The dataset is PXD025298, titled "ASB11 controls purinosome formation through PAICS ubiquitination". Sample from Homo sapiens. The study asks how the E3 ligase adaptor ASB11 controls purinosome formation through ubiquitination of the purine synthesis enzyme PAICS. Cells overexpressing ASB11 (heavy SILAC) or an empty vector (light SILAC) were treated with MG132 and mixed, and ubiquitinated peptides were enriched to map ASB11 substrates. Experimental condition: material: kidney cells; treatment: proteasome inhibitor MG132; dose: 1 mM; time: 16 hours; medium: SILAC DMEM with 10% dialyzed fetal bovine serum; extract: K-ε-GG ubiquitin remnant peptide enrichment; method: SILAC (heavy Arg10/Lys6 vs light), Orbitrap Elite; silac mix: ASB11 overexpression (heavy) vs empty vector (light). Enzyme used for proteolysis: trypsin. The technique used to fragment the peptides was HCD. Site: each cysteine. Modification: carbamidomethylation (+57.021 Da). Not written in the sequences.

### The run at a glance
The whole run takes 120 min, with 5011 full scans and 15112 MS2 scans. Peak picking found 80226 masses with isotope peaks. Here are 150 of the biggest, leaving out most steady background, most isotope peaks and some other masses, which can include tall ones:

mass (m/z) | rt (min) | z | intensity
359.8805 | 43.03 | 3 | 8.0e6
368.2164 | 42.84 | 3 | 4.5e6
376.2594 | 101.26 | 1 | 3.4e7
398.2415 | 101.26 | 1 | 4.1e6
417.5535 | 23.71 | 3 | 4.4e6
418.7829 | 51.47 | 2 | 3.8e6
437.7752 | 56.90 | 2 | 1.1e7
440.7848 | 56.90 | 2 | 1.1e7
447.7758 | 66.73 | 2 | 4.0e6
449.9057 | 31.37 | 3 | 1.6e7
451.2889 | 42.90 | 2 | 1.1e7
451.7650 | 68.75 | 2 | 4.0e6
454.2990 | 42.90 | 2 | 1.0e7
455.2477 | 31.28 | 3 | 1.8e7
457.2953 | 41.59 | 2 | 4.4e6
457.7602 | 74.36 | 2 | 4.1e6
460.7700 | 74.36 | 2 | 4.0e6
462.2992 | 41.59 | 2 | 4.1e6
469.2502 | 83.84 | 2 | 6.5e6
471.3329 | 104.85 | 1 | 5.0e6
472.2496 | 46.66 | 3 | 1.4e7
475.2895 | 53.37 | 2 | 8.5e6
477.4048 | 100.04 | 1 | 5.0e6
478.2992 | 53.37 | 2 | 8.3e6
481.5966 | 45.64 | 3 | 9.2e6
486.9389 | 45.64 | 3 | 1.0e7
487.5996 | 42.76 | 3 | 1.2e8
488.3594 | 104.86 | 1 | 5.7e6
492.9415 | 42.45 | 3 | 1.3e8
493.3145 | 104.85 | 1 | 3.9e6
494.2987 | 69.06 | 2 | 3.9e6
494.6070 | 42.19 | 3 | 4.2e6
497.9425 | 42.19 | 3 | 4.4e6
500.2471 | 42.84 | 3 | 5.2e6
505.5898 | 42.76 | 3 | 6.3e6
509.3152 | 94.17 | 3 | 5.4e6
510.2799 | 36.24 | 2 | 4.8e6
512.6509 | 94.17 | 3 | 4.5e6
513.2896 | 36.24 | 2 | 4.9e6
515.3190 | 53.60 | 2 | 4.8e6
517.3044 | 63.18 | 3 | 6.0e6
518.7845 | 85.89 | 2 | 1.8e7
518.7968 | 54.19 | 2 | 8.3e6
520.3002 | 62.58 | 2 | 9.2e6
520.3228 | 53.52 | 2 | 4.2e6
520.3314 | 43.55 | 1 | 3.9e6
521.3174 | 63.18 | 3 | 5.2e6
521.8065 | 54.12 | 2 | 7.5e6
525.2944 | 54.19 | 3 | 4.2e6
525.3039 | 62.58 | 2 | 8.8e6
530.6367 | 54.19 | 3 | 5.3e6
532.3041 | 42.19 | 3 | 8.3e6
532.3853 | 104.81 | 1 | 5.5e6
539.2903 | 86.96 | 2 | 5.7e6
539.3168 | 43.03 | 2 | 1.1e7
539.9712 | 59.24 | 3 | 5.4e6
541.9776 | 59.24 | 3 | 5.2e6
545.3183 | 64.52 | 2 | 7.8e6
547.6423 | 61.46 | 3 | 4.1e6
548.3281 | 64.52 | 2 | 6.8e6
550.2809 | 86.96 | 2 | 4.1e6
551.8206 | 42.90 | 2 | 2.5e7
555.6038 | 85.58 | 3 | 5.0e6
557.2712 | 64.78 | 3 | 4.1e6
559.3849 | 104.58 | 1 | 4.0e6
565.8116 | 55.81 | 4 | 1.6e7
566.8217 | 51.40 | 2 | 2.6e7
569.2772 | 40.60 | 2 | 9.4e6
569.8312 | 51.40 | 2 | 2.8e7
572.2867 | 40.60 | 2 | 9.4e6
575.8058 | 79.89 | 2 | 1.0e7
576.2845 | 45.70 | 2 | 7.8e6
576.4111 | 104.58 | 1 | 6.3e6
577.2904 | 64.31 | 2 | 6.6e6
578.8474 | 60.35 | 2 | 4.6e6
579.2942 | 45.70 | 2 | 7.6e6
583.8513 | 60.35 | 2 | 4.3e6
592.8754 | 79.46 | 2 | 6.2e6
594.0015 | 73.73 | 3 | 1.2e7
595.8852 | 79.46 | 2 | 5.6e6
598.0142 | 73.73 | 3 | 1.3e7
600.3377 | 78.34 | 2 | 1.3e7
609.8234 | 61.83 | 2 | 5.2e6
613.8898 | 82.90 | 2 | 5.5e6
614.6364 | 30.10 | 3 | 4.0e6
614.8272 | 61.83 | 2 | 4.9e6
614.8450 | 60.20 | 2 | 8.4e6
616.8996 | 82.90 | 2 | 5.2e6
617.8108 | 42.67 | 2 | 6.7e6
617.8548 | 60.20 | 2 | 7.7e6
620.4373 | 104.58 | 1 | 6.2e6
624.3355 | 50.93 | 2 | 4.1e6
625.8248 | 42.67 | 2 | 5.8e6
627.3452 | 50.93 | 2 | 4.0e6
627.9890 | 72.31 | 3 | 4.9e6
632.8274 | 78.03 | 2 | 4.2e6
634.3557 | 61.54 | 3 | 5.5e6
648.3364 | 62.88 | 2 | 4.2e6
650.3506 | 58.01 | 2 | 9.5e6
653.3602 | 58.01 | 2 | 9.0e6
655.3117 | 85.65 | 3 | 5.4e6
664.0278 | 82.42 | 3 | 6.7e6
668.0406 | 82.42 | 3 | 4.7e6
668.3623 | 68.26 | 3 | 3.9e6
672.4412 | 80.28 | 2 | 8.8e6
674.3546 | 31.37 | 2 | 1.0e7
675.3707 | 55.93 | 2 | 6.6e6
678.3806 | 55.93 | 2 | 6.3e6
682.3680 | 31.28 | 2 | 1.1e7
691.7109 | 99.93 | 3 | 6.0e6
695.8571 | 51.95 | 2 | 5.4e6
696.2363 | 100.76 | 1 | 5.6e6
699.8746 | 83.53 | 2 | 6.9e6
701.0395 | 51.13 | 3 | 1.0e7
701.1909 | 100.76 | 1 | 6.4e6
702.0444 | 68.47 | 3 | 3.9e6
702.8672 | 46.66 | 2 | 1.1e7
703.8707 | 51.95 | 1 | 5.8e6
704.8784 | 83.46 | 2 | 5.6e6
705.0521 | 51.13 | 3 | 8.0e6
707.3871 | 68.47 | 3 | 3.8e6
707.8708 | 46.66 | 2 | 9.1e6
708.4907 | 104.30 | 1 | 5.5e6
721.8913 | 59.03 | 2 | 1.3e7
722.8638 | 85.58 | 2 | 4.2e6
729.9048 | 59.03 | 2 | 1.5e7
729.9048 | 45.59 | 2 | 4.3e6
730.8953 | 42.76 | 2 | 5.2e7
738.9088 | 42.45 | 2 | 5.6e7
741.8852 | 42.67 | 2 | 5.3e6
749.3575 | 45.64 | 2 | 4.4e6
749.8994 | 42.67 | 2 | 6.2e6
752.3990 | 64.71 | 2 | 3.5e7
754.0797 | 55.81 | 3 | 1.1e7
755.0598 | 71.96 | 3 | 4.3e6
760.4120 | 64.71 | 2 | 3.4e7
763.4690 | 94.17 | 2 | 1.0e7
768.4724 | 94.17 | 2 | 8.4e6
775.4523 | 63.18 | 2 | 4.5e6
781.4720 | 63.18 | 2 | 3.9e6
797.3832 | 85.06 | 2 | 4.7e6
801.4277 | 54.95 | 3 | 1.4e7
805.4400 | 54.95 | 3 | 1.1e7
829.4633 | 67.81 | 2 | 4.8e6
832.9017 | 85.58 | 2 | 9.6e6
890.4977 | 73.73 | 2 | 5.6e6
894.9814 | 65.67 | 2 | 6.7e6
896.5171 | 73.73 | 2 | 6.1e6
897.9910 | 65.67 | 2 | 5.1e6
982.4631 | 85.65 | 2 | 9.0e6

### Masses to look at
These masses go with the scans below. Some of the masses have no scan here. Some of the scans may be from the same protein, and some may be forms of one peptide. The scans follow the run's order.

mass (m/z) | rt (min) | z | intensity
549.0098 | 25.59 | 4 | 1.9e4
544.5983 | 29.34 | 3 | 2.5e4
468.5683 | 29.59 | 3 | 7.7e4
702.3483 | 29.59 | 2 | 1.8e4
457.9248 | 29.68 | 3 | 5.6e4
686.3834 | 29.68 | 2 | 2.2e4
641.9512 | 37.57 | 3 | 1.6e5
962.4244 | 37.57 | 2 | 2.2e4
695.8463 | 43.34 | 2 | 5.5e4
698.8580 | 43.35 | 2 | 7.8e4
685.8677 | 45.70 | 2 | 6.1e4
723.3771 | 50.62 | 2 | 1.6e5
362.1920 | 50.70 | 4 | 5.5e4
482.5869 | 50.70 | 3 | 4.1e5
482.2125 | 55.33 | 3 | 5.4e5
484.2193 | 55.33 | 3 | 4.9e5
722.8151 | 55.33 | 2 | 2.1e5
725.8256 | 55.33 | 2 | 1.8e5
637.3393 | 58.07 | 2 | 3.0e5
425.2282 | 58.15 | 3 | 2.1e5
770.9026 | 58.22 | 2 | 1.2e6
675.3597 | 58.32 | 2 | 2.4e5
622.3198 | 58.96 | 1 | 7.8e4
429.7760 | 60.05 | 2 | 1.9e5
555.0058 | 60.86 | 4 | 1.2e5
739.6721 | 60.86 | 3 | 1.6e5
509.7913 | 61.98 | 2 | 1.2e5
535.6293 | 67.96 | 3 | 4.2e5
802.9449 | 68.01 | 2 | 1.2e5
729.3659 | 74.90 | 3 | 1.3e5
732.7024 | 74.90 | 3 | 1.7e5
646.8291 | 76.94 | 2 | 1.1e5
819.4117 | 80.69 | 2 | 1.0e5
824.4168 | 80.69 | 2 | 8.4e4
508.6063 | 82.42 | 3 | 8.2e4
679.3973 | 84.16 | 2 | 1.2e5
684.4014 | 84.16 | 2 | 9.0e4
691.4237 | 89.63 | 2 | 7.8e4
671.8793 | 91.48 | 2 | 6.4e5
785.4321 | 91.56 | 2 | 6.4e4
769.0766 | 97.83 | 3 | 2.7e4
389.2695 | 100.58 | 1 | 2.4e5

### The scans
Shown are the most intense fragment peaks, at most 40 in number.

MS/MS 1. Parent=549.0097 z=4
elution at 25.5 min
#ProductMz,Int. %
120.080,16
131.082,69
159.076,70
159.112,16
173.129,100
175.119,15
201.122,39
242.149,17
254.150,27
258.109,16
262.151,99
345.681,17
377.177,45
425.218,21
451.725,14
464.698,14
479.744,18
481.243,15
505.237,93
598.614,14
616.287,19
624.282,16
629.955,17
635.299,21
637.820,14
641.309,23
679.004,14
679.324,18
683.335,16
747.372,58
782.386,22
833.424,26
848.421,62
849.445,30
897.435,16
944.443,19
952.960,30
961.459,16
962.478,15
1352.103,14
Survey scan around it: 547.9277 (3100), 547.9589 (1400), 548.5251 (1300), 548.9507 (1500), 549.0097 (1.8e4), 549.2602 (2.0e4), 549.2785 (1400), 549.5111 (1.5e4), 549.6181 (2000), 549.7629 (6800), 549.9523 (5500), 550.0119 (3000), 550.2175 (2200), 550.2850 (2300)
Ions assigned: y1 at 175.119; y2 at 262.151; y3 at 377.177; y4 at 505.237; y5 at 747.372; y6 at 848.421; y14^3+ at 598.614; y15^2+ at 961.459; y15^3+ at 641.309; y16^3+ at 679.004; b2 at 159.076; y7-H2O^2+ at 479.744; b3-H2O at 254.150; a2 at 131.082; internal SL-CO at 173.129; internal SL at 201.122; internal LQ at 242.149; internal QE at 258.109; immonium F at 120.080
Interpretation: ASLQETHFDSTQTK[GG]QDSR (prob. 99%)

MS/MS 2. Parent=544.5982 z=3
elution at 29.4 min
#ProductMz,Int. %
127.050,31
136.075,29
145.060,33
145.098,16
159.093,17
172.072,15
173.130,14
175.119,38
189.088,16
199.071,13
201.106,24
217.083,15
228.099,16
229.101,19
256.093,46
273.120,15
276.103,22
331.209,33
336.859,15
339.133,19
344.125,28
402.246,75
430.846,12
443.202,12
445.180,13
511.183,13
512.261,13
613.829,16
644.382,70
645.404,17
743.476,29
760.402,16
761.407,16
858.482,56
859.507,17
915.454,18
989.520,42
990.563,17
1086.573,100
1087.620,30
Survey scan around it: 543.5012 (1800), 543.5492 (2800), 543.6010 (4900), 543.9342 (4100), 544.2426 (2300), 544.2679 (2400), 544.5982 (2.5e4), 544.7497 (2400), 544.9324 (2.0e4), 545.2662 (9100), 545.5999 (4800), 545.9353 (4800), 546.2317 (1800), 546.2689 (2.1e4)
Ions assigned: y1 at 175.119; y3 at 331.209; y4 at 402.246; y5 at 644.382; y7 at 858.482; y8 at 989.520; y9 at 1086.573; b2 at 145.060; b2-H2O at 127.050; b3-H2O at 256.093; internal NG at 172.072; internal SE-CO at 189.088; internal SE-H2O at 199.071; internal PM-CO at 201.106; internal SE at 217.083; internal PM at 229.101; internal NGT at 273.120; internal PMD at 344.125; internal PMDV at 443.202; internal TPMD at 445.180
Interpretation: GSENGTPMDVK[GG]AGVR (prob. 99%)

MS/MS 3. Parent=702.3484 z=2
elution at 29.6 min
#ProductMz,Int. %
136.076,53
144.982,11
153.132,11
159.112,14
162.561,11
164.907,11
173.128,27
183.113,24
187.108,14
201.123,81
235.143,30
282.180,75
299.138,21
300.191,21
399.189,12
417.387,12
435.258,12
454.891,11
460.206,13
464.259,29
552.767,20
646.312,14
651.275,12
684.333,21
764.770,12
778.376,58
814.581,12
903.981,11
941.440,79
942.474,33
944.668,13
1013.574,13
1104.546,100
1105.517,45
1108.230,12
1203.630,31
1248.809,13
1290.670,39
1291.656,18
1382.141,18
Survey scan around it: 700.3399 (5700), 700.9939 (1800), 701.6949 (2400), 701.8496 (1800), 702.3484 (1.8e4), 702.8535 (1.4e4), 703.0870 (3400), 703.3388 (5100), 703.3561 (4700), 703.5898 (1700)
Ions assigned: y1 at 153.132; y4 at 464.259; y7 at 778.376; y8 at 941.440; y9^2+ at 552.767; b2 at 201.123; b3 at 300.191; y6-H2O at 646.312; b2-H2O at 183.113; b3-H2O at 282.180; a2 at 173.128; internal SV-CO at 159.112; internal SV at 187.108; immonium Y at 136.076
Interpretation: ISVYYNEASSHK[Label:13C(6)] (prob. 99%)

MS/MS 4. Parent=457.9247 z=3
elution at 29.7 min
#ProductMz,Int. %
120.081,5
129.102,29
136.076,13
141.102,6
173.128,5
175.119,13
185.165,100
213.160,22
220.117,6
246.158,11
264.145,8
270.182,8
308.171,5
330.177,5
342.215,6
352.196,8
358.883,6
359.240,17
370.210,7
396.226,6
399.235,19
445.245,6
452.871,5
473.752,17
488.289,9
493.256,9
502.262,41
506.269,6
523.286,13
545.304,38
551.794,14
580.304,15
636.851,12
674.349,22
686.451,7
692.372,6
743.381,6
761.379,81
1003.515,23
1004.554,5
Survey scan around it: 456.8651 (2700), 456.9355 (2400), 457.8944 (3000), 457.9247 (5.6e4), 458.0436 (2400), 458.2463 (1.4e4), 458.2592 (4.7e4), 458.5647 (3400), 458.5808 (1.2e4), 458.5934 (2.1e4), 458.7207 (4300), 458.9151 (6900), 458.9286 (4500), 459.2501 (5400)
Ions assigned: y1 at 175.119; y2 at 246.158; y3 at 359.240; y4 at 488.289; y5 at 545.304; y6 at 674.349; y7 at 761.379; y8 at 1003.515; y8^2+ at 502.262; y9^2+ at 551.794; y10^2+ at 580.304; y11^2+ at 636.851; b2 at 213.160; b3 at 270.182; y3-NH3 at 342.215; y8-H2O^2+ at 493.256; a2 at 185.165; internal K[GG]S at 330.177; internal GVK[GG] at 399.235
Interpretation: VIGVK[GG]SEGEIAR (prob. 99%)

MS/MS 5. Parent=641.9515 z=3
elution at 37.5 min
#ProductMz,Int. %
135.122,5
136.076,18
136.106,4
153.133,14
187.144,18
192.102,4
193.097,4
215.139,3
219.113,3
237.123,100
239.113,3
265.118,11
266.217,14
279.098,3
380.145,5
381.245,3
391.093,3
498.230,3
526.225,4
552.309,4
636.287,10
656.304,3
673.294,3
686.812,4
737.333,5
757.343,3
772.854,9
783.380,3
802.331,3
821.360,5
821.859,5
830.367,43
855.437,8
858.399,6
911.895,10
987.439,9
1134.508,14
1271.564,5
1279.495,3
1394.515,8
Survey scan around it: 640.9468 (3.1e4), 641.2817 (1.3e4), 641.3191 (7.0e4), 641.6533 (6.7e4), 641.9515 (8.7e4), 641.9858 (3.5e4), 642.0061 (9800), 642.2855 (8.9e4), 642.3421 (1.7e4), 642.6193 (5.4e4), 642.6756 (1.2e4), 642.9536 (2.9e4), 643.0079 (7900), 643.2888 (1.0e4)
Ions assigned: y1 at 153.133; y2 at 266.217; y3 at 381.245; y5 at 656.304; y6 at 757.343; y7 at 858.399; y8 at 987.439; y9 at 1134.508; y10 at 1271.564; y10^2+ at 636.287; y11^2+ at 686.812; y12^2+ at 737.333; y13^2+ at 772.854; y14^2+ at 830.367; y15^2+ at 911.895; b2 at 265.118; b3 at 380.145; y1-H2O at 135.122; y1-NH3 at 136.106; y14-H2O^2+ at 821.360; y14-NH3^2+ at 821.859; a2 at 237.123; internal TH at 239.113; internal YD at 279.098; internal CDD at 391.093; immonium Y at 136.076
Interpretation: TYDATTHFETTCDDIK[Label:13C(6)] (prob. 99%)

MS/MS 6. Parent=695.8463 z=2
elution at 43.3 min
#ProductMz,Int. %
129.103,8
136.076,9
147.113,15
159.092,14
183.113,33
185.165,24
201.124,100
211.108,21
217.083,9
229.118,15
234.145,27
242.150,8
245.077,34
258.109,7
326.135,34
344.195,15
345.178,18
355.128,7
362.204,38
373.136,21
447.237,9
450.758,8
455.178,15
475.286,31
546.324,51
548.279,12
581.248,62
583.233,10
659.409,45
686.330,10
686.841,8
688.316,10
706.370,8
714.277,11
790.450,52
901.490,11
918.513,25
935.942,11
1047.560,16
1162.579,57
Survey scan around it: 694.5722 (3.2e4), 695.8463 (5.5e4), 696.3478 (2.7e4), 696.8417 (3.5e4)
Ions assigned: y1 at 147.113; y2 at 234.145; y3 at 362.204; y4 at 475.286; y5 at 546.324; y6 at 659.409; y7 at 790.450; y8 at 918.513; y9 at 1047.560; y10 at 1162.579; b2 at 229.118; y1-H2O at 129.103; y3-H2O at 344.195; y3-NH3 at 345.178; y8-NH3 at 901.490; b2-H2O at 211.108; b3-H2O at 326.135; b4-H2O at 455.178; b5-H2O at 583.233; b6-H2O at 714.277; a2 at 201.124; precursor-H2O^2+ at 686.841; internal DE-CO at 217.083; internal IQ at 242.150; internal DE at 245.077; internal EQ at 258.109; internal DEQ-H2O at 355.128; internal DEQ at 373.136
Interpretation: EVDEQMLAIQSK (prob. 99%)

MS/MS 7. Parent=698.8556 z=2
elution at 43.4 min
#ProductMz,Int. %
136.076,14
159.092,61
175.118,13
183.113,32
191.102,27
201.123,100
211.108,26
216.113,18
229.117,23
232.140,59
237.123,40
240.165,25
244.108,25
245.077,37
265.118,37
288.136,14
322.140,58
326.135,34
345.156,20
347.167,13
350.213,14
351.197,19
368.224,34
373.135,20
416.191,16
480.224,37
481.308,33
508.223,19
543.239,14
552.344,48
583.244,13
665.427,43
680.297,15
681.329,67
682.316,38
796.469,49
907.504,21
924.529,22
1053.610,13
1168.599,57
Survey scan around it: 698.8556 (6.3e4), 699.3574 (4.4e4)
Compared with scan 6, this peptide measures about 6.02 Da heavier. The peaks in common include scan 6's b2. Moved by the same mass: scan 6's y2 to 240.165, y3 to 368.224, y4 to 481.308, y5 to 552.344, y6 to 665.427.
Ions assigned: y2 at 240.165; y3 at 368.224; y4 at 481.308; y5 at 552.344; y6 at 665.427; y7 at 796.469; y8 at 924.529; y10 at 1168.599; b2 at 229.117; y3-H2O at 350.213; y3-NH3 at 351.197; y8-NH3 at 907.504; b2-H2O at 211.108; b3-H2O at 326.135; a2 at 201.123; internal DE at 245.077; internal DEQ at 373.135
Interpretation: EVDEQMLAIQSK[Label:13C(6)] (prob. 99%)

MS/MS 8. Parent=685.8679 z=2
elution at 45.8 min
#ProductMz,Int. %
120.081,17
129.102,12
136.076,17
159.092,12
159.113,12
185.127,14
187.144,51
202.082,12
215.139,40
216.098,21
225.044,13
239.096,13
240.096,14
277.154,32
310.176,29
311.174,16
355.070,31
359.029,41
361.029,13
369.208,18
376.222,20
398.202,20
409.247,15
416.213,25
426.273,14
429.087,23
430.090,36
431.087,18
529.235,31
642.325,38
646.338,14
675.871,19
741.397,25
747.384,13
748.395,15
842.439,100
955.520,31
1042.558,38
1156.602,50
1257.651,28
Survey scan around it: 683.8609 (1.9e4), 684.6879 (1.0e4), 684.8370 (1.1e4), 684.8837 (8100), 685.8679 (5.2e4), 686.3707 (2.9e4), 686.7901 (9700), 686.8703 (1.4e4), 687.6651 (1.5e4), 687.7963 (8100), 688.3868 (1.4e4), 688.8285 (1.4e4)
Ions assigned: y3 at 369.208; y4 at 529.235; y5 at 642.325; y6 at 741.397; y7 at 842.439; y8 at 955.520; y9 at 1042.558; y10 at 1156.602; y11 at 1257.651; b2 at 215.139; b4 at 416.213; b3-H2O at 311.174; b4-H2O at 398.202; a2 at 187.144; internal NS at 202.082; internal TN at 216.098
Interpretation: ITNSLTVLCSEK[Label:13C(6)] (prob. 99%)

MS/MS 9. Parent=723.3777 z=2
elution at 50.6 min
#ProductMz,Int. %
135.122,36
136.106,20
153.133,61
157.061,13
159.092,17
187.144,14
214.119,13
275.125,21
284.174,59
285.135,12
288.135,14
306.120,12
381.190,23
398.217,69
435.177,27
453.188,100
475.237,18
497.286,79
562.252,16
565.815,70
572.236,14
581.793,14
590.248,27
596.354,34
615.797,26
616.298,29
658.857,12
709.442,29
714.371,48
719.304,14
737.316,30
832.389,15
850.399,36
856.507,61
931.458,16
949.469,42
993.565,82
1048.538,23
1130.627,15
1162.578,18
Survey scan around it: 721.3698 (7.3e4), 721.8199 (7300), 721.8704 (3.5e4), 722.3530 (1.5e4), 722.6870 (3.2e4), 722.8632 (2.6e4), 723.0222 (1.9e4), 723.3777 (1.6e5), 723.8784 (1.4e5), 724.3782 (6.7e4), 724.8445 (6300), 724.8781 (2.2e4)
Ions assigned: y1 at 153.133; y2 at 284.174; y3 at 398.217; y4 at 497.286; y5 at 596.354; y6 at 709.442; y7 at 856.507; y8 at 993.565; y9 at 1130.627; y9^2+ at 565.815; y10^2+ at 658.857; b3 at 453.188; b4 at 590.248; b5 at 737.316; b6 at 850.399; b7 at 949.469; b7^2+ at 475.237; b8 at 1048.538; b9 at 1162.578; b9^2+ at 581.793; y1-H2O at 135.122; y1-NH3 at 136.106; y3-NH3 at 381.190; b3-H2O at 435.177; b4-H2O at 572.236; b5-H2O at 719.304; b6-H2O at 832.389; b7-H2O at 931.458; a2 at 288.135; a4 at 562.252; precursor-H2O^2+ at 714.371; internal VN at 214.119; internal HH at 275.125; internal HF at 285.135; immonium W at 159.092
Interpretation: EWHHFLVVNMK[Label:13C(6)] (prob. 99%)

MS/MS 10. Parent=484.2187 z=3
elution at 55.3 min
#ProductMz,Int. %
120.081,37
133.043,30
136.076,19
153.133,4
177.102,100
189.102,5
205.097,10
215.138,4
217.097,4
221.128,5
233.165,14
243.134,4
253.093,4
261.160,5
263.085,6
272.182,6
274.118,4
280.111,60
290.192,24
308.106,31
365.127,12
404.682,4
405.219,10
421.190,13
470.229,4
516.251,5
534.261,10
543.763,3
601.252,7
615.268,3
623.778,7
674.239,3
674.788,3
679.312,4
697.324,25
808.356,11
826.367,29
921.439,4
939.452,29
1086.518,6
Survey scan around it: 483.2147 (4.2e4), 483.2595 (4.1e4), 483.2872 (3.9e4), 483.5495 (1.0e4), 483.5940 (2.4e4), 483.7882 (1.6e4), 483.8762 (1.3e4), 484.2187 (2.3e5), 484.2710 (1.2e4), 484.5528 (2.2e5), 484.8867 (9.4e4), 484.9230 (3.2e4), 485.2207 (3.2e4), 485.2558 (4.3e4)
Ions assigned: y1 at 153.133; y2 at 290.192; y3 at 405.219; y4 at 534.261; y5 at 697.324; y6 at 826.367; y7 at 939.452; y7^2+ at 470.229; y8 at 1086.518; y8^2+ at 543.763; y9^2+ at 623.778; b2 at 205.097; b3 at 365.127; y2-H2O at 272.182; y4-H2O at 516.251; y5-H2O at 679.312; y6-H2O at 808.356; y6-H2O^2+ at 404.682; y7-H2O at 921.439; y9-NH3^2+ at 615.268; a2 at 177.102; internal LE-CO at 215.138; internal FL-CO at 233.165; internal LE at 243.134; internal DH at 253.093; internal FL at 261.160; internal FC-CO at 280.111; internal FC at 308.106; internal CFL at 421.190; immonium F at 120.081; immonium C(cam) at 133.043; immonium Y at 136.076
Interpretation: GFCFLEYEDHK[Label:13C(6)] (prob. 99%)

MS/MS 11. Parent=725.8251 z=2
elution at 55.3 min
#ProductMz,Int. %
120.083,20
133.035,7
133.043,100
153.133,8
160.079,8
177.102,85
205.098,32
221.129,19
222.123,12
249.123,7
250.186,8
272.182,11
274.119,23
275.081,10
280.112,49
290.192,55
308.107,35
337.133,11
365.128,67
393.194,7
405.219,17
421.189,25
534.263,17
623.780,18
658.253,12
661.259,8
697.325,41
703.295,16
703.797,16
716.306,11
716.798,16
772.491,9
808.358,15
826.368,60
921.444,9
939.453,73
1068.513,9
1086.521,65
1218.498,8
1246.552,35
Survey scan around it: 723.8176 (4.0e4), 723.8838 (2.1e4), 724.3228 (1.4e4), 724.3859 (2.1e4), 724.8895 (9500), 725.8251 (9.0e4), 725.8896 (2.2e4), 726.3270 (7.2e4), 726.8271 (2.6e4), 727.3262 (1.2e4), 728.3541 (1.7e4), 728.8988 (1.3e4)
The same neutral mass as scan 10, at another charge and at about the same time. Shared peaks include scan 10's y2, y3, y4, y5, y6, y7, y8 and y9^2+.
Ions assigned: y1 at 153.133; y2 at 290.192; y3 at 405.219; y4 at 534.263; y5 at 697.325; y6 at 826.368; y7 at 939.453; y8 at 1086.521; y9 at 1246.552; y9^2+ at 623.780; b2 at 205.098; b3 at 365.128; y2-H2O at 272.182; y6-H2O at 808.358; y7-H2O at 921.444; y8-H2O at 1068.513; a2 at 177.102; a3 at 337.133; internal FC-CO at 280.112; internal FC at 308.107; internal CFL at 421.189; immonium F at 120.083; immonium C(cam) at 133.043
Interpretation: GFCFLEYEDHK[Label:13C(6)] (prob. 99%)

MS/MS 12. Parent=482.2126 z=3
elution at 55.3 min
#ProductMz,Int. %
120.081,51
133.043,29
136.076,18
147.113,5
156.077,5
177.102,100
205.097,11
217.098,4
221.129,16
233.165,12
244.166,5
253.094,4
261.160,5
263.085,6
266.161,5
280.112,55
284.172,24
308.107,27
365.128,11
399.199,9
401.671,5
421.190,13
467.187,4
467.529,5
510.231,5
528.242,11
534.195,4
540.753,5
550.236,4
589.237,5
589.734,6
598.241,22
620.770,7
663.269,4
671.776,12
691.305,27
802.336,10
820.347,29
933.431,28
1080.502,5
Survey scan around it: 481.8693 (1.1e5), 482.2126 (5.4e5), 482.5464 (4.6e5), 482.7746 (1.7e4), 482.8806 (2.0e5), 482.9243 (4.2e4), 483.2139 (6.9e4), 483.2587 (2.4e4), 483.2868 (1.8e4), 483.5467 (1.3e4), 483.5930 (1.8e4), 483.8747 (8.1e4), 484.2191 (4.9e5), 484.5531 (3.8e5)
Relative to scan 10, the neutral mass is about 6.02 Da lighter. The peaks in common include that scan's b2 and b3. Shifted by that mass: scan 10's y1 to 147.113, y2 to 284.172, y3 to 399.199, y4 to 528.242, y5 to 691.305.
Ions assigned: y1 at 147.113; y2 at 284.172; y3 at 399.199; y4 at 528.242; y5 at 691.305; y6 at 820.347; y7 at 933.431; y8 at 1080.502; y8^2+ at 540.753; y9^2+ at 620.770; b2 at 205.097; b3 at 365.128; y2-H2O at 266.161; y4-H2O at 510.231; y6-H2O at 802.336; y6-H2O^2+ at 401.671; a2 at 177.102; internal FL-CO at 233.165; internal DH at 253.094; internal FL at 261.160; internal FC-CO at 280.112; internal FC at 308.107; internal CFL at 421.190; internal CFLE at 550.236; immonium F at 120.081; immonium C(cam) at 133.043; immonium Y at 136.076
Interpretation: GFCFLEYEDHK (prob. 99%)

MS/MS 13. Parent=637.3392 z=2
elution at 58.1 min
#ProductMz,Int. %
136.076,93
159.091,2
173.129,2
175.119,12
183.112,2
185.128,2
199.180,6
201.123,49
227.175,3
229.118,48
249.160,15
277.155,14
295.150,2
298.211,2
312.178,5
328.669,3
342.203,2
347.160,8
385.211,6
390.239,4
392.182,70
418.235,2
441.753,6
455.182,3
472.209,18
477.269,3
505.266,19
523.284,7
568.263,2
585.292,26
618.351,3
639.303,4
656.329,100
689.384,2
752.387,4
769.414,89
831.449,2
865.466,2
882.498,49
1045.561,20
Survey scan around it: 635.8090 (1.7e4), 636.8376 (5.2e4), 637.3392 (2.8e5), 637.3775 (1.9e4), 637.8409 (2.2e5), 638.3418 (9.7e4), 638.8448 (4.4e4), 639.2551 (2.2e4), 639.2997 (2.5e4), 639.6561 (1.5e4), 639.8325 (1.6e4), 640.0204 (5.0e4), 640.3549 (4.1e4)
Ions assigned: y1 at 175.119; y2 at 312.178; y3 at 472.209; y4 at 585.292; y5 at 656.329; y5^2+ at 328.669; y6 at 769.414; y6^2+ at 385.211; y7 at 882.498; y7^2+ at 441.753; y8 at 1045.561; y8^2+ at 523.284; b2 at 229.118; b3 at 392.182; b4 at 505.266; b5 at 618.351; b6 at 689.384; y2-NH3 at 295.150; y3-NH3 at 455.182; y4-NH3 at 568.263; y5-NH3 at 639.303; y6-NH3 at 752.387; y7-NH3 at 865.466; a2 at 201.123; a4 at 477.269; internal IA at 185.128; internal LI-CO at 199.180; internal LI at 227.175; internal LY-CO at 249.160; internal LY at 277.155; internal LIA at 298.211; internal LYL at 390.239; immonium Y at 136.076
Interpretation: DLYLIAICHR (prob. 99%)

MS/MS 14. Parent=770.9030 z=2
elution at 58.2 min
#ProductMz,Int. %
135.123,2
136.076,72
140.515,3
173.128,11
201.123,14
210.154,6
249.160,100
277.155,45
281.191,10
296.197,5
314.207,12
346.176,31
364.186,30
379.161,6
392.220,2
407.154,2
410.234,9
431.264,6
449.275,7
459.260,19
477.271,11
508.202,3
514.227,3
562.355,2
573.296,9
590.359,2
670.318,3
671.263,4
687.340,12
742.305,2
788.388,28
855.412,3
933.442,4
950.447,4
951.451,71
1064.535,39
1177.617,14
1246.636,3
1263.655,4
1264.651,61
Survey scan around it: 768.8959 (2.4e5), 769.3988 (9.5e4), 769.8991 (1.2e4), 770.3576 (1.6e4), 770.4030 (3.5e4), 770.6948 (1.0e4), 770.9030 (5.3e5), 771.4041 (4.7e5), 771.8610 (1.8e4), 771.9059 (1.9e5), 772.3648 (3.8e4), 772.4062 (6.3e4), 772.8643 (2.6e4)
Ions assigned: y2 at 210.154; y3 at 281.191; y4 at 410.234; y5 at 573.296; y6 at 687.340; y7 at 788.388; y8 at 951.451; y9 at 1064.535; y10 at 1177.617; y11 at 1264.651; b2 at 277.155; b3 at 364.186; b4 at 477.271; b5 at 590.359; y1-H2O at 135.123; y4-H2O at 392.220; y6-NH3 at 670.318; y8-H2O at 933.442; y11-H2O at 1246.636; b3-H2O at 346.176; b4-H2O at 459.260; a2 at 249.160; a4 at 449.275; a5 at 562.355; internal IS-CO at 173.128; internal IS at 201.123; internal ISL-H2O at 296.197; internal ISL at 314.207; internal YTN at 379.161; internal NYE at 407.154; internal TNYE at 508.202; immonium Y at 136.076
Interpretation: YISLIYTNYEAGK[Label:13C(6)] (prob. 99%)

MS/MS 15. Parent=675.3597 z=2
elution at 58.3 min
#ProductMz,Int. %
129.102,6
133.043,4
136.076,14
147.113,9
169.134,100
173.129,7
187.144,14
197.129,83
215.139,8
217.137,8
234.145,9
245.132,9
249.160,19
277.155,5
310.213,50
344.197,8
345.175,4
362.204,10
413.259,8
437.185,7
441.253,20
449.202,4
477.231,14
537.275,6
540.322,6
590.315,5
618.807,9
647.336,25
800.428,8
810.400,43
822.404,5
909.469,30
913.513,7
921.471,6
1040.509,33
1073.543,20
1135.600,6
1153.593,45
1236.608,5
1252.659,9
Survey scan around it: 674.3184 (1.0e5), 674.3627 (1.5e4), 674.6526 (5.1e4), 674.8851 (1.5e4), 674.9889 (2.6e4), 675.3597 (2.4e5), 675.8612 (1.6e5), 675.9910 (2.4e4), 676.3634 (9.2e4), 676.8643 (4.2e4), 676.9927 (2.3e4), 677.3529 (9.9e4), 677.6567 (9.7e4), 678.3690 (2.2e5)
Ions assigned: y1 at 147.113; y2 at 234.145; y3 at 362.204; y4 at 477.231; y5 at 590.315; y6 at 647.336; y7 at 810.400; y8 at 909.469; y9 at 1040.509; y10 at 1153.593; y11 at 1252.659; b2 at 197.129; b3 at 310.213; b4 at 441.253; b5 at 540.322; y1-H2O at 129.102; y3-H2O at 344.197; y3-NH3 at 345.175; a2 at 169.134; a4 at 413.259; internal LM-CO at 217.137; internal LM at 245.132; internal YGLD at 449.202; immonium Y at 136.076
Interpretation: PVLMVYGLDQSK (prob. 99%)

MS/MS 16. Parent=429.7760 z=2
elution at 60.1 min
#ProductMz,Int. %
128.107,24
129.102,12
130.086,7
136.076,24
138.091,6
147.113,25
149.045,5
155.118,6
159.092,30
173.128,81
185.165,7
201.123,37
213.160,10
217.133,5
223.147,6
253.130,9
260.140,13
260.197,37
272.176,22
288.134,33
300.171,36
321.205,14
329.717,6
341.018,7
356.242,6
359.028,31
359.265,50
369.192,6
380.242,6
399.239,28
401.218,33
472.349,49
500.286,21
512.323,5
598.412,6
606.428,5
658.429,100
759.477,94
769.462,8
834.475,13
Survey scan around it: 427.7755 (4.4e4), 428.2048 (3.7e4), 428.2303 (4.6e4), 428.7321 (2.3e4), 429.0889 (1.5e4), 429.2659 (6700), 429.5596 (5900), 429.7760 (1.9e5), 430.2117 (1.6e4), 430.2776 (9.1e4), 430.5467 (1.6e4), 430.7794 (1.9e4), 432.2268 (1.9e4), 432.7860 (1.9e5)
Ions assigned: y1 at 147.113; y2 at 260.197; y3 at 359.265; y4 at 472.349; y5 at 658.429; y5^2+ at 329.717; y6 at 759.477; y6^2+ at 380.242; b2 at 201.123; b4 at 500.286; y1-H2O at 129.102; y1-NH3 at 130.086; y5-NH3^2+ at 321.205; b3-H2O at 369.192; a2 at 173.128; internal IV-CO at 185.165; internal IV at 213.160; internal TW-CO at 260.140; internal WI-CO at 272.176; internal TW at 288.134; internal WI at 300.171; internal WIV at 399.239; internal TWI at 401.218; internal WIVL at 512.323; immonium W at 159.092
Interpretation: VTWIVLK (prob. 99%)

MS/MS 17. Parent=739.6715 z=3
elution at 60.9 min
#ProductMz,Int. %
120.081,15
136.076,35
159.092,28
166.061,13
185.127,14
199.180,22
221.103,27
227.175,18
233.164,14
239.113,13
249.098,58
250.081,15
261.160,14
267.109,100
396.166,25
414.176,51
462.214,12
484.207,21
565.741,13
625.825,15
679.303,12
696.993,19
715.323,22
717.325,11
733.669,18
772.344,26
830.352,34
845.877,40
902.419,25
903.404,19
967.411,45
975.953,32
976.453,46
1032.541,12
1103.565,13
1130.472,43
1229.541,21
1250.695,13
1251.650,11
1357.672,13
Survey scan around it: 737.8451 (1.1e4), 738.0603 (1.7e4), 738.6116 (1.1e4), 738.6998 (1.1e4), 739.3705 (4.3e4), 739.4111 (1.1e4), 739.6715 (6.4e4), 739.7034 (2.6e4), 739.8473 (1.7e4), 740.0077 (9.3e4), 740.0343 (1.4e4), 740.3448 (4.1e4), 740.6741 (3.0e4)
Ions assigned: y1 at 185.127; y6 at 715.323; y7 at 830.352; y8 at 967.411; y8^2+ at 484.207; y9 at 1130.472; y9^2+ at 565.741; y10 at 1229.541; y11^2+ at 679.303; y12^2+ at 772.344; y13^2+ at 845.877; y14^2+ at 902.419; y15^2+ at 975.953; b2 at 267.109; b3 at 414.176; b2-H2O at 249.098; b3-H2O at 396.166; a2 at 239.113; precursor-H2O^3+ at 733.669; internal FI-CO at 233.164; internal FI at 261.160; internal FWQ at 462.214; immonium F at 120.081; immonium Y at 136.076; immonium W at 159.092; y15^2+ M+1 at 976.453
Interpretation: EHFIFWQVYHDSEEGQR[Label:13C(6)15N(4)] (prob. 99%)

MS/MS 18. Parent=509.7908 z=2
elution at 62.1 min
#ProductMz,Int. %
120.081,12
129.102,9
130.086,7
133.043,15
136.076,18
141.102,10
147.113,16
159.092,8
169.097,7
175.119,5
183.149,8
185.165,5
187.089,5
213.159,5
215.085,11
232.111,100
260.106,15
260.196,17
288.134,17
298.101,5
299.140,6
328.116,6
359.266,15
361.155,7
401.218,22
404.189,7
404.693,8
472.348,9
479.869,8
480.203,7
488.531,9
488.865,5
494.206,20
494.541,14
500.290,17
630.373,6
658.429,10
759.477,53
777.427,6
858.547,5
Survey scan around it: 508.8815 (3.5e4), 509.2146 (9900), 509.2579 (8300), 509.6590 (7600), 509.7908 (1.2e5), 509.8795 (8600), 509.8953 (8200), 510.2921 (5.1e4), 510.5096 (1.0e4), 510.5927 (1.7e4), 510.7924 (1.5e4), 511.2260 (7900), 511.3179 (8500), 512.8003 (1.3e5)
Relative to scan 16, this peptide measures about 160.03 Da heavier. Shared peaks include scan 16's y1, y2, y3, y4, y5 and y6. Moved by the same mass: scan 16's b2 to 361.155 (b3 here).
Ions assigned: y1 at 147.113; y2 at 260.196; y3 at 359.266; y4 at 472.348; y5 at 658.429; y6 at 759.477; y7 at 858.547; b2 at 260.106; b3 at 361.155; y1-H2O at 129.102; y1-NH3 at 130.086; a1 at 133.043; a2 at 232.111; internal IV-CO at 185.165; internal IV at 213.159; internal TW at 288.134; internal TWI at 401.218; internal VTWI at 500.290; immonium W at 159.092
Interpretation: CVTWIVLK (prob. 99%)

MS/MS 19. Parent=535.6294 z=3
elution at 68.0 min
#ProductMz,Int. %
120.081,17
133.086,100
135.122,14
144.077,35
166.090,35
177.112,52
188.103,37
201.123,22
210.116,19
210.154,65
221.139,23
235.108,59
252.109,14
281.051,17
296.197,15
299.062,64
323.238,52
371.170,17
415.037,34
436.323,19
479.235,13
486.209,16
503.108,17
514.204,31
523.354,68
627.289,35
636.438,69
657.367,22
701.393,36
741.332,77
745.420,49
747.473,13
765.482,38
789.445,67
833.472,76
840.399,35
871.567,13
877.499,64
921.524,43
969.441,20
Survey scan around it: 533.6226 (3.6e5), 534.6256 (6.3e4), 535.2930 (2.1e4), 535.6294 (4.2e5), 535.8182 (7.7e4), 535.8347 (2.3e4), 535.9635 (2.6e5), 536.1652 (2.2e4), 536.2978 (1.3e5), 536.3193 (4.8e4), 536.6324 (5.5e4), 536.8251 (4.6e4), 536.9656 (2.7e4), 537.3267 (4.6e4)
Ions assigned: y2 at 210.154; y3 at 323.238; y4 at 436.323; y5 at 523.354; y6 at 636.438; y7 at 765.482; y13^2+ at 745.420; b4 at 514.204; b5 at 627.289; b6 at 741.332; b6^2+ at 371.170; b7 at 840.399; b8 at 969.441; y1-H2O at 135.122; y7-H2O at 747.473; a2 at 235.108; a4 at 486.209; internal LS at 201.123; internal NH at 252.109; internal NHIN at 479.235; immonium F at 120.081
Interpretation: DFNHINVELSLLGK[Label:13C(6)] (prob. 99%)

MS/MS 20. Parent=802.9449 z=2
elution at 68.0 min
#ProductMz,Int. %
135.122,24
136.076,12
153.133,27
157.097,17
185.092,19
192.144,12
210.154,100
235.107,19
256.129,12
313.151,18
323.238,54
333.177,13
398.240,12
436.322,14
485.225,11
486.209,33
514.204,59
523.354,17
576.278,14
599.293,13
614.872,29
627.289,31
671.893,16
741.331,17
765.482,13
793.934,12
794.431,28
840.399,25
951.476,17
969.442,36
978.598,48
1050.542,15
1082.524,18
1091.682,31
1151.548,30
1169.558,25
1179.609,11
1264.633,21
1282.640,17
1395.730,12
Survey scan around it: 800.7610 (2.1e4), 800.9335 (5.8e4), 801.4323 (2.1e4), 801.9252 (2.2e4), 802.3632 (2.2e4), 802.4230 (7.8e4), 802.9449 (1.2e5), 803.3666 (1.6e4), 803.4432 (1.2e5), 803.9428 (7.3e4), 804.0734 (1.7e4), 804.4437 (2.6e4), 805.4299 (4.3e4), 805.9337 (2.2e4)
Same neutral mass as scan 19, in a different charge state and at about the same time. The peaks in common include scan 19's b6, b7, b8, y2, y3, y4, y5 and y7.
Ions assigned: y1 at 153.133; y2 at 210.154; y3 at 323.238; y4 at 436.322; y5 at 523.354; y7 at 765.482; y9 at 978.598; y10 at 1091.682; y11^2+ at 614.872; y12^2+ at 671.893; b4 at 514.204; b5 at 627.289; b6 at 741.331; b7 at 840.399; b8 at 969.442; b8^2+ at 485.225; b9 at 1082.524; b10 at 1169.558; b11 at 1282.640; b12 at 1395.730; y1-H2O at 135.122; y2-H2O at 192.144; b10-H2O at 1151.548; b10-H2O^2+ at 576.278; b11-H2O at 1264.633; a2 at 235.107; a4 at 486.209; a5 at 599.293; precursor-H2O^2+ at 793.934; precursor-NH3^2+ at 794.431
Interpretation: DFNHINVELSLLGK[Label:13C(6)] (prob. 90%)

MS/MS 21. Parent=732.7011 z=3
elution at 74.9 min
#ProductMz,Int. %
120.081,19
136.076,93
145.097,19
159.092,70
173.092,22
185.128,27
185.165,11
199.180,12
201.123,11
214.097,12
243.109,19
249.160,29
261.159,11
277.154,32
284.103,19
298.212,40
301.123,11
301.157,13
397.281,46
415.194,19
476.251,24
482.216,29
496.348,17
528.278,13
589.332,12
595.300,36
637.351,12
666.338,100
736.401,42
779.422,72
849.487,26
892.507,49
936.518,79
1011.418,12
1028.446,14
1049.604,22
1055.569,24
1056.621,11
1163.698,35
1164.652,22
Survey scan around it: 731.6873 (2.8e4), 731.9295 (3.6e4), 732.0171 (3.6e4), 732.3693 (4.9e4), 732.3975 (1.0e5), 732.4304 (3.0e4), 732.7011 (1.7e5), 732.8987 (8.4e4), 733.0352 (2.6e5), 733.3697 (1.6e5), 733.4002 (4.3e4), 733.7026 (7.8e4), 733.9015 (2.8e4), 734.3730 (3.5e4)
Ions assigned: y1 at 185.128; y3 at 482.216; y4 at 595.300; y5 at 666.338; y6 at 779.422; y7 at 892.507; y8 at 1055.569; b8 at 1028.446; b2-NH3 at 284.103; b8-NH3 at 1011.418; internal NQ at 243.109; internal LY-CO at 249.160; internal LY at 277.154; internal LIA at 298.212; immonium Y at 136.076; immonium W at 159.092
Interpretation: WNQQQLDDLYLIAICHR[Label:13C(6)15N(4)] (prob. 99%)

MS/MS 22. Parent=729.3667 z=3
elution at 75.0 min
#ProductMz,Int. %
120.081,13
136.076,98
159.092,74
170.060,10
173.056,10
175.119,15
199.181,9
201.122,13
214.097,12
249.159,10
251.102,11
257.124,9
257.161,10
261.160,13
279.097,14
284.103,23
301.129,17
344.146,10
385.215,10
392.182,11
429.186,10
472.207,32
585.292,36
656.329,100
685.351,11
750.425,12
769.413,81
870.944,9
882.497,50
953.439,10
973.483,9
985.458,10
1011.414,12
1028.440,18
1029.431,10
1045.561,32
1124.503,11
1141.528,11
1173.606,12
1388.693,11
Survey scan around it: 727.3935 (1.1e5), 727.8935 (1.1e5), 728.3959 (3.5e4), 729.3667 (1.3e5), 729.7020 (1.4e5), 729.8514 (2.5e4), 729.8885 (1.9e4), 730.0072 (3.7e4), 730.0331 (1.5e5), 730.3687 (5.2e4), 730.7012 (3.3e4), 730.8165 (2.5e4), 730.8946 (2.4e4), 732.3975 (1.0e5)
Compared with scan 21, this peptide measures about 10.00 Da lighter. The peaks in common include that scan's b8. Shifted by that mass: scan 21's y1 to 175.119, y3 to 472.207, y4 to 585.292, y5 to 656.329, y6 to 769.413.
Ions assigned: y1 at 175.119; y3 at 472.207; y4 at 585.292; y5 at 656.329; y6 at 769.413; y7 at 882.497; y8 at 1045.561; y11 at 1388.693; b2 at 301.129; b3 at 429.186; b8 at 1028.440; b9 at 1141.528; y14-NH3^2+ at 870.944; b2-NH3 at 284.103; b8-NH3 at 1011.414; b9-NH3 at 1124.503; internal QQ at 257.124; internal LDD at 344.146; internal DLY at 392.182; immonium Y at 136.076; immonium W at 159.092; b8 M+1 at 1029.431
Interpretation: WNQQQLDDLYLIAICHR (prob. 99%)

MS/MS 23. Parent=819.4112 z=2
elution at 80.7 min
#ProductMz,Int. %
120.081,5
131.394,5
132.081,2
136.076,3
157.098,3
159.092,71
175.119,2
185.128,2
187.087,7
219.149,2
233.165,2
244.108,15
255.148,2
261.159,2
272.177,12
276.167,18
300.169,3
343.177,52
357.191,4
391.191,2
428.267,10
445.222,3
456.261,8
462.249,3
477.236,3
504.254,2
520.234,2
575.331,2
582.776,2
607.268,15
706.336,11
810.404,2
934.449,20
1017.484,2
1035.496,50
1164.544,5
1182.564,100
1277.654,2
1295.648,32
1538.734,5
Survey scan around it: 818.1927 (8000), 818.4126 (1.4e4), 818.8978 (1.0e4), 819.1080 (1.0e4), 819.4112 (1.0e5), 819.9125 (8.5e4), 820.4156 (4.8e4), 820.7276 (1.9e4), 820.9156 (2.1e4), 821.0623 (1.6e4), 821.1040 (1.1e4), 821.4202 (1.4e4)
Ions assigned: y1 at 175.119; y2 at 276.167; y3 at 391.191; y4 at 520.234; y5 at 607.268; y6 at 706.336; y8 at 934.449; y9 at 1035.496; y10 at 1182.564; y11 at 1295.648; b2 at 157.098; b3 at 343.177; b4 at 456.261; y9-H2O at 1017.484; y10-H2O at 1164.544; y10-H2O^2+ at 582.776; a4 at 428.267; precursor-H2O^2+ at 810.404; internal IF-CO at 233.165; internal GW at 244.108; internal IF at 261.159; internal WI-CO at 272.177; internal WI at 300.169; internal GWI at 357.191; internal IFTD at 477.236; internal GWIF at 504.254; immonium F at 120.081; immonium W at 159.092
Interpretation: VGWIFTDLVSEDTR (prob. 99%)

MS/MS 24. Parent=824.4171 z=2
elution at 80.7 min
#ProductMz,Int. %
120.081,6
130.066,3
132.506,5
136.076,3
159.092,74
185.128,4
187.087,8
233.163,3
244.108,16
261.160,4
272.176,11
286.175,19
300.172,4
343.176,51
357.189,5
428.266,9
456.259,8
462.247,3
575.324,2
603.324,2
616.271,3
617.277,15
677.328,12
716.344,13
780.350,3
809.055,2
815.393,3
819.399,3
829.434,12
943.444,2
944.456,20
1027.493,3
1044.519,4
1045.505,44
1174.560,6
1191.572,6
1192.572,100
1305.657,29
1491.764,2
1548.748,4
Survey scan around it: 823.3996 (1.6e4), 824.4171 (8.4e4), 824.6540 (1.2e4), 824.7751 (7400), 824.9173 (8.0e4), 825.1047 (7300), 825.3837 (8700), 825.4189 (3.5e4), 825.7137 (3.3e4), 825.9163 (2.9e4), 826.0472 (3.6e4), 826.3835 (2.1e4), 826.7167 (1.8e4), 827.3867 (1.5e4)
Compared with scan 23, this peptide measures about 10.01 Da heavier. Recurring here: that scan's b3 and b4. Shifted by that mass: scan 23's y1 to 185.128, y2 to 286.175, y5 to 617.277, y6 to 716.344, y8 to 944.456.
Ions assigned: y1 at 185.128; y2 at 286.175; y5 at 617.277; y6 at 716.344; y7 at 829.434; y8 at 944.456; y9 at 1045.505; y10 at 1192.572; y11 at 1305.657; y13 at 1548.748; b3 at 343.176; b4 at 456.259; b5 at 603.324; b7 at 819.399; y9-H2O at 1027.493; y10-H2O at 1174.560; a4 at 428.266; internal IF-CO at 233.163; internal GW at 244.108; internal IF at 261.160; internal WI-CO at 272.176; internal WI at 300.172; internal GWI at 357.189; immonium F at 120.081; immonium W at 159.092
Interpretation: VGWIFTDLVSEDTR[Label:13C(6)15N(4)] (prob. 99%)

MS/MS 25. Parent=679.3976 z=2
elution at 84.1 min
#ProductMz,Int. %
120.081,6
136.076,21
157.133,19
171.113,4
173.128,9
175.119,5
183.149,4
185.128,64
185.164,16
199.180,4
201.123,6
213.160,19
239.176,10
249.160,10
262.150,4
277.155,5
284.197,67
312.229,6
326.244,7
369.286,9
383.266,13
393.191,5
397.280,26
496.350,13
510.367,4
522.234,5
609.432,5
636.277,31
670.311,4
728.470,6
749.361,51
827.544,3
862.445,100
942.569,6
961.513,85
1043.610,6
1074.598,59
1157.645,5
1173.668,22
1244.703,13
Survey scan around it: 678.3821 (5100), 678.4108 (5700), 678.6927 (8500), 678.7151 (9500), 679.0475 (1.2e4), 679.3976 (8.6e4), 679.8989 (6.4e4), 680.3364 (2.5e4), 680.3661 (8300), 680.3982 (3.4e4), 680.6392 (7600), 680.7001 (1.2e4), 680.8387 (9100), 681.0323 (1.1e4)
Ions assigned: y1 at 175.119; y2 at 262.150; y3 at 393.191; y4 at 522.234; y5 at 636.277; y6 at 749.361; y7 at 862.445; y8 at 961.513; y9 at 1074.598; y10 at 1173.668; y11 at 1244.703; b2 at 185.128; b3 at 284.197; b4 at 397.280; b5 at 496.350; b6 at 609.432; a2 at 157.133; a4 at 369.286; internal AV at 171.113; internal VL-CO at 185.164; internal VL at 213.160; internal VLV at 312.229; internal LVL at 326.244; internal AVLV at 383.266
Interpretation: IAVLVLLNEMSR (prob. 99%)

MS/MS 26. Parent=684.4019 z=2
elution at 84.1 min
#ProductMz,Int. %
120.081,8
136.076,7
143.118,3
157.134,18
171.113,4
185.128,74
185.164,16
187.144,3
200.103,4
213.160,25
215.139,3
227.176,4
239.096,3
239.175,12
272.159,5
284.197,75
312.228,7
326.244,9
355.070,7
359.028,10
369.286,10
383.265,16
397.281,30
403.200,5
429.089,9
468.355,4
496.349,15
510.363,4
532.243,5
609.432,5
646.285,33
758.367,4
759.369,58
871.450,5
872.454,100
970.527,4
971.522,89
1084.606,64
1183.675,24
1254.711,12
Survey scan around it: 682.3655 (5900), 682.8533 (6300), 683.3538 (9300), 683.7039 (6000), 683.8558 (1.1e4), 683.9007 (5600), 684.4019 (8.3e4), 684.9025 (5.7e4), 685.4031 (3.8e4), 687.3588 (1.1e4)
Relative to scan 25, the neutral mass is about 10.01 Da heavier. Recurring here: that scan's b2, b3, b4, b5 and b6. Shifted by that mass: scan 25's y2 to 272.159, y3 to 403.200, y4 to 532.243, y5 to 646.285, y6 to 759.369.
Ions assigned: y2 at 272.159; y3 at 403.200; y4 at 532.243; y5 at 646.285; y6 at 759.369; y7 at 872.454; y8 at 971.522; y9 at 1084.606; y11 at 1254.711; b2 at 185.128; b3 at 284.197; b4 at 397.281; b5 at 496.349; b6 at 609.432; b11 at 1183.675; a2 at 157.134; a4 at 369.286; a5 at 468.355; internal AV-CO at 143.118; internal AV at 171.113; internal VL-CO at 185.164; internal VL at 213.160; internal LL at 227.176; internal VLV at 312.228; internal LVL at 326.244; internal AVLV at 383.265
Interpretation: IAVLVLLNEMSR[Label:13C(6)15N(4)] (prob. 99%)

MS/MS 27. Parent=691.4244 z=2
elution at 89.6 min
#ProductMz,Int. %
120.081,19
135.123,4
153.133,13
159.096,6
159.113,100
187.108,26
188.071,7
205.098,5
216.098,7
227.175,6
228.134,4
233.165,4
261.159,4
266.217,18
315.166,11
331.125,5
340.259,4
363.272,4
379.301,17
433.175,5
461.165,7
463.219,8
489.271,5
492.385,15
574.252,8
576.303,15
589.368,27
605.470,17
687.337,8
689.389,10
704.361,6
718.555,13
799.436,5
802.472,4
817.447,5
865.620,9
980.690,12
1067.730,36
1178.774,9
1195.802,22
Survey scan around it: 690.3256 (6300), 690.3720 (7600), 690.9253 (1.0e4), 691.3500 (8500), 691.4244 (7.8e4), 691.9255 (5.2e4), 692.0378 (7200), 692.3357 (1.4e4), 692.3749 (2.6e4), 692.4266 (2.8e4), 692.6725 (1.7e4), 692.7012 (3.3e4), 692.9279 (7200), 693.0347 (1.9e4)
Ions assigned: y1 at 153.133; y2 at 266.217; y3 at 379.301; y4 at 492.385; y5 at 605.470; y6 at 718.555; y7 at 865.620; b2 at 187.108; b3 at 315.166; y1-H2O at 135.123; y10-H2O^2+ at 589.368; a2 at 159.113; internal QS at 216.098; internal LL at 227.175; internal VQ at 228.134; internal FL-CO at 233.165; internal FL at 261.159; internal QSD at 331.125; internal LLI at 340.259; internal SDFL at 463.219; internal DFLL at 489.271; immonium F at 120.081
Interpretation: SVQSDFLLIILK[Label:13C(6)] (prob. 99%)

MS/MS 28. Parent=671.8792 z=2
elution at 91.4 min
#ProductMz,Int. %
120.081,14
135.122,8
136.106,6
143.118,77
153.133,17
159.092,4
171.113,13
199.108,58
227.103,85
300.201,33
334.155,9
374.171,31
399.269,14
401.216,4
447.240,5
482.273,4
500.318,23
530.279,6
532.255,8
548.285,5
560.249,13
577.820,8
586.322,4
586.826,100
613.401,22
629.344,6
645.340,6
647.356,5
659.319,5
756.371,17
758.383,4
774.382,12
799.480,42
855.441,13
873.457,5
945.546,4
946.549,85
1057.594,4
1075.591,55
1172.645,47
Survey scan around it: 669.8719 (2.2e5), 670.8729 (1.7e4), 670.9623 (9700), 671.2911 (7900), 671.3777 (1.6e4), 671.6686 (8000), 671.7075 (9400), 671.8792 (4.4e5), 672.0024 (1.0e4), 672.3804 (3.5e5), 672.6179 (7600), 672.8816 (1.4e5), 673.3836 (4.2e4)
Ions assigned: y1 at 153.133; y2 at 300.201; y3 at 399.269; y4 at 500.318; y5 at 613.401; y6 at 799.480; y7 at 946.549; y8 at 1075.591; y9 at 1172.645; y9^2+ at 586.826; b2 at 171.113; y1-H2O at 135.122; y1-NH3 at 136.106; y9-H2O^2+ at 577.820; a2 at 143.118; internal PE-CO at 199.108; internal PE at 227.103; internal FW at 334.155; internal PEF at 374.171; internal WLT at 401.216; internal FWL at 447.240; internal FWLT at 548.285; internal PEFW at 560.249; internal PEFWLT at 774.382; immonium F at 120.081; immonium W at 159.092
Interpretation: GIPEFWLTVFK[Label:13C(6)] (prob. 99%)

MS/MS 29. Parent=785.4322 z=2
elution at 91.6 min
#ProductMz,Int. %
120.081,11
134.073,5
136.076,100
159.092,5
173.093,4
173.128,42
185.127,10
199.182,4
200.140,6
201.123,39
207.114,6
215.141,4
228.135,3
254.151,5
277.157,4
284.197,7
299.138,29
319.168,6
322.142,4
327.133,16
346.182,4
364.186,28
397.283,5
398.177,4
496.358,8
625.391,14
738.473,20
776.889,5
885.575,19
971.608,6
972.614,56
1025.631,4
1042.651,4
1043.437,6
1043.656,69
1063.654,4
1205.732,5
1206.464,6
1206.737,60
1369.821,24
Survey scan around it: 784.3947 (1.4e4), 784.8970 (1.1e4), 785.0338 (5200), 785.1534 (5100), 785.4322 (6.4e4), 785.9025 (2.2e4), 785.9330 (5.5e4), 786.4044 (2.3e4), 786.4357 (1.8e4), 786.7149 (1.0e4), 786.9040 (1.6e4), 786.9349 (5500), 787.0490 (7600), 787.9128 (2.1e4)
Ions assigned: y1 at 185.127; y2 at 284.197; y3 at 397.283; y4 at 496.358; y5 at 625.391; y6 at 738.473; b2 at 201.123; b3 at 364.186; b3-H2O at 346.182; a2 at 173.128; internal LY at 277.157; internal YY-CO at 299.138; internal YAS at 322.142; internal YY at 327.133; internal YYA at 398.177; immonium F at 120.081; immonium Y at 136.076
Interpretation: SLYYASFLEVLVR[Label:13C(6)15N(4)] (prob. 99%)

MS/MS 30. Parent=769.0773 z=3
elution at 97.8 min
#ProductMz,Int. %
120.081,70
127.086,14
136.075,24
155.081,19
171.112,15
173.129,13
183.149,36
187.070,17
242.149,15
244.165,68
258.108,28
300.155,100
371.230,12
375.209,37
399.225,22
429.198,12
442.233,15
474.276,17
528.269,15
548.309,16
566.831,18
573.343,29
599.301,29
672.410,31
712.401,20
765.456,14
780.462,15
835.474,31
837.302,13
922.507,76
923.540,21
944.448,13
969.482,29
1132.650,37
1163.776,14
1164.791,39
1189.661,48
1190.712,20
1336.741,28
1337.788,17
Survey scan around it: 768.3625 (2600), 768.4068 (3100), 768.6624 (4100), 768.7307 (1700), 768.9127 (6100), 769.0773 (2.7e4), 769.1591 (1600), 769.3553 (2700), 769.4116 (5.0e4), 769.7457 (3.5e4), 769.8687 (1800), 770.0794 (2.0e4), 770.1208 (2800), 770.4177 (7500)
Ions assigned: y2 at 244.165; y3 at 375.209; y4 at 474.276; y5 at 573.343; y6 at 672.410; y7 at 835.474; y8 at 922.507; y10 at 1132.650; y10^2+ at 566.831; y11 at 1189.661; y12 at 1336.741; b2 at 187.070; b3 at 300.155; b4 at 399.225; b5 at 528.269; b6 at 599.301; b7 at 712.401; b9 at 969.482; a4 at 371.230; internal GP-CO at 127.086; internal GP at 155.081; internal LQ at 242.149; internal QE at 258.108; internal EALQ at 442.233; immonium F at 120.081; immonium Y at 136.075
Interpretation: ADLVEALQEFGPISYVVVMPK (prob. 99%)

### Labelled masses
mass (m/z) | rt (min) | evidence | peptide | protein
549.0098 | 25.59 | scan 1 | ASLQETHFDSTQTK[GG]QDSR | UBXN7
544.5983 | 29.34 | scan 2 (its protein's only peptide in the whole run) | GSENGTPMDVK[GG]AGVR | WDR62 (rests on one peptide)
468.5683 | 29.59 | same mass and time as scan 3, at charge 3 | ISVYYNEASSHK[Label:13C(6)] | TUBB3
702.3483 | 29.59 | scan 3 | ISVYYNEASSHK[Label:13C(6)] | TUBB3
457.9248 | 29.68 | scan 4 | VIGVK[GG]SEGEIAR | GDI2
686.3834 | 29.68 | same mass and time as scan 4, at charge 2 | VIGVK[GG]SEGEIAR | GDI2
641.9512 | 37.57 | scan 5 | TYDATTHFETTCDDIK[Label:13C(6)] | GDI2
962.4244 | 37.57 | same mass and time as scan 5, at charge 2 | TYDATTHFETTCDDIK[Label:13C(6)] | GDI2
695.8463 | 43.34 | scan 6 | EVDEQMLAIQSK | TUBB3 (or a close relative)
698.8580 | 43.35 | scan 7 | EVDEQMLAIQSK[Label:13C(6)] | TUBB3 (or a close relative)
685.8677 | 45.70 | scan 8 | ITNSLTVLCSEK[Label:13C(6)] | EIF3J
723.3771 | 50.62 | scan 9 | EWHHFLVVNMK[Label:13C(6)] | PEBP1
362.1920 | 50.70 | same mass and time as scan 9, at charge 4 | EWHHFLVVNMK[Label:13C(6)] | PEBP1
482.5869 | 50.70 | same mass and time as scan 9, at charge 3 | EWHHFLVVNMK[Label:13C(6)] | PEBP1
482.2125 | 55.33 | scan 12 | GFCFLEYEDHK | SYNCRIP (or a close relative)
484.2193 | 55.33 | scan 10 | GFCFLEYEDHK[Label:13C(6)] | SYNCRIP (or a close relative)
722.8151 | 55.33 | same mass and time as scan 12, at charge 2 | GFCFLEYEDHK | SYNCRIP (or a close relative)
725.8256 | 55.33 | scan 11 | GFCFLEYEDHK[Label:13C(6)] | SYNCRIP (or a close relative)
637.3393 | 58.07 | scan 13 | DLYLIAICHR | DCPS
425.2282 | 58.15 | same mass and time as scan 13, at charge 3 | DLYLIAICHR | DCPS
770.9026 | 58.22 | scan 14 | YISLIYTNYEAGK[Label:13C(6)] | GSTP1
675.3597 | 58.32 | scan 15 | PVLMVYGLDQSK | HNRNPL
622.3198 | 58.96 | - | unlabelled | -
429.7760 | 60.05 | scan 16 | VTWIVLK | CA2 (or a close relative)
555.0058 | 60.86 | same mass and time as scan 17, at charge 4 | EHFIFWQVYHDSEEGQR[Label:13C(6)15N(4)] | UBXN7
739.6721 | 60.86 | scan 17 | EHFIFWQVYHDSEEGQR[Label:13C(6)15N(4)] | UBXN7
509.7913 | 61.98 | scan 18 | CVTWIVLK | CA2
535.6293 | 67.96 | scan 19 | DFNHINVELSLLGK[Label:13C(6)] | RPL9
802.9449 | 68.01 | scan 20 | DFNHINVELSLLGK[Label:13C(6)] | RPL9
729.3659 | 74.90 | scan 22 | WNQQQLDDLYLIAICHR | DCPS
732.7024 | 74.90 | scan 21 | WNQQQLDDLYLIAICHR[Label:13C(6)15N(4)] | DCPS
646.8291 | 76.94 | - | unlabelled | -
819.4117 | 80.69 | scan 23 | VGWIFTDLVSEDTR | NPLOC4
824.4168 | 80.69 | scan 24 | VGWIFTDLVSEDTR[Label:13C(6)15N(4)] | NPLOC4
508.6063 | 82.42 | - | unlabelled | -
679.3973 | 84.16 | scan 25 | IAVLVLLNEMSR | ANAPC5
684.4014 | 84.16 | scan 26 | IAVLVLLNEMSR[Label:13C(6)15N(4)] | ANAPC5
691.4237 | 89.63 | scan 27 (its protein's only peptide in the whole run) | SVQSDFLLIILK[Label:13C(6)] | DHX29 (rests on one peptide)
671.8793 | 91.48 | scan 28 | GIPEFWLTVFK[Label:13C(6)] | NAP1L1
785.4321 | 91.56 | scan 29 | SLYYASFLEVLVR[Label:13C(6)15N(4)] | EIF3J
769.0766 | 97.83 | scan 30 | ADLVEALQEFGPISYVVVMPK | HNRNPL
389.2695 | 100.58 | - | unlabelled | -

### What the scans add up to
- Scans 1 and 17: 2 peptides of UBX domain-containing protein 7 (UBXN7, O94888). These scans cover residues 199-215 and 296-313 of its 489 residues.
- Scans 3, 6 and 7: 2 peptides of Tubulin beta-3 chain (TUBB3, Q13509). These scans cover residues 47-58 and 325-336 of its 450 residues. 1 of the peptides could also come from a close relative.
- Scans 4 and 5: 2 peptides of Rab GDP dissociation inhibitor beta (GDI2, P50395). These scans cover residues 265-276 and 403-418 of its 445 residues.
- Scans 8 and 29: 2 peptides of Eukaryotic translation initiation factor 3 subunit J (EIF3J, O75822). These scans cover residues 173-185 and 199-210 of its 258 residues.
- Scans 13, 21 and 22: 2 peptides of m7GpppX diphosphatase (DCPS, Q96C86). These scans cover residues 208-224 of its 337 residues.
- Scans 15 and 30: 2 peptides of Heterogeneous nuclear ribonucleoprotein L (HNRNPL, P14866). These scans cover residues 116-136 and 382-393 of its 589 residues.
- Scans 16 and 18: 2 peptides of Carbonic anhydrase 2 (CA2, P00918). These scans cover residues 205-212 of its 260 residues. 1 of the peptides could also come from a close relative.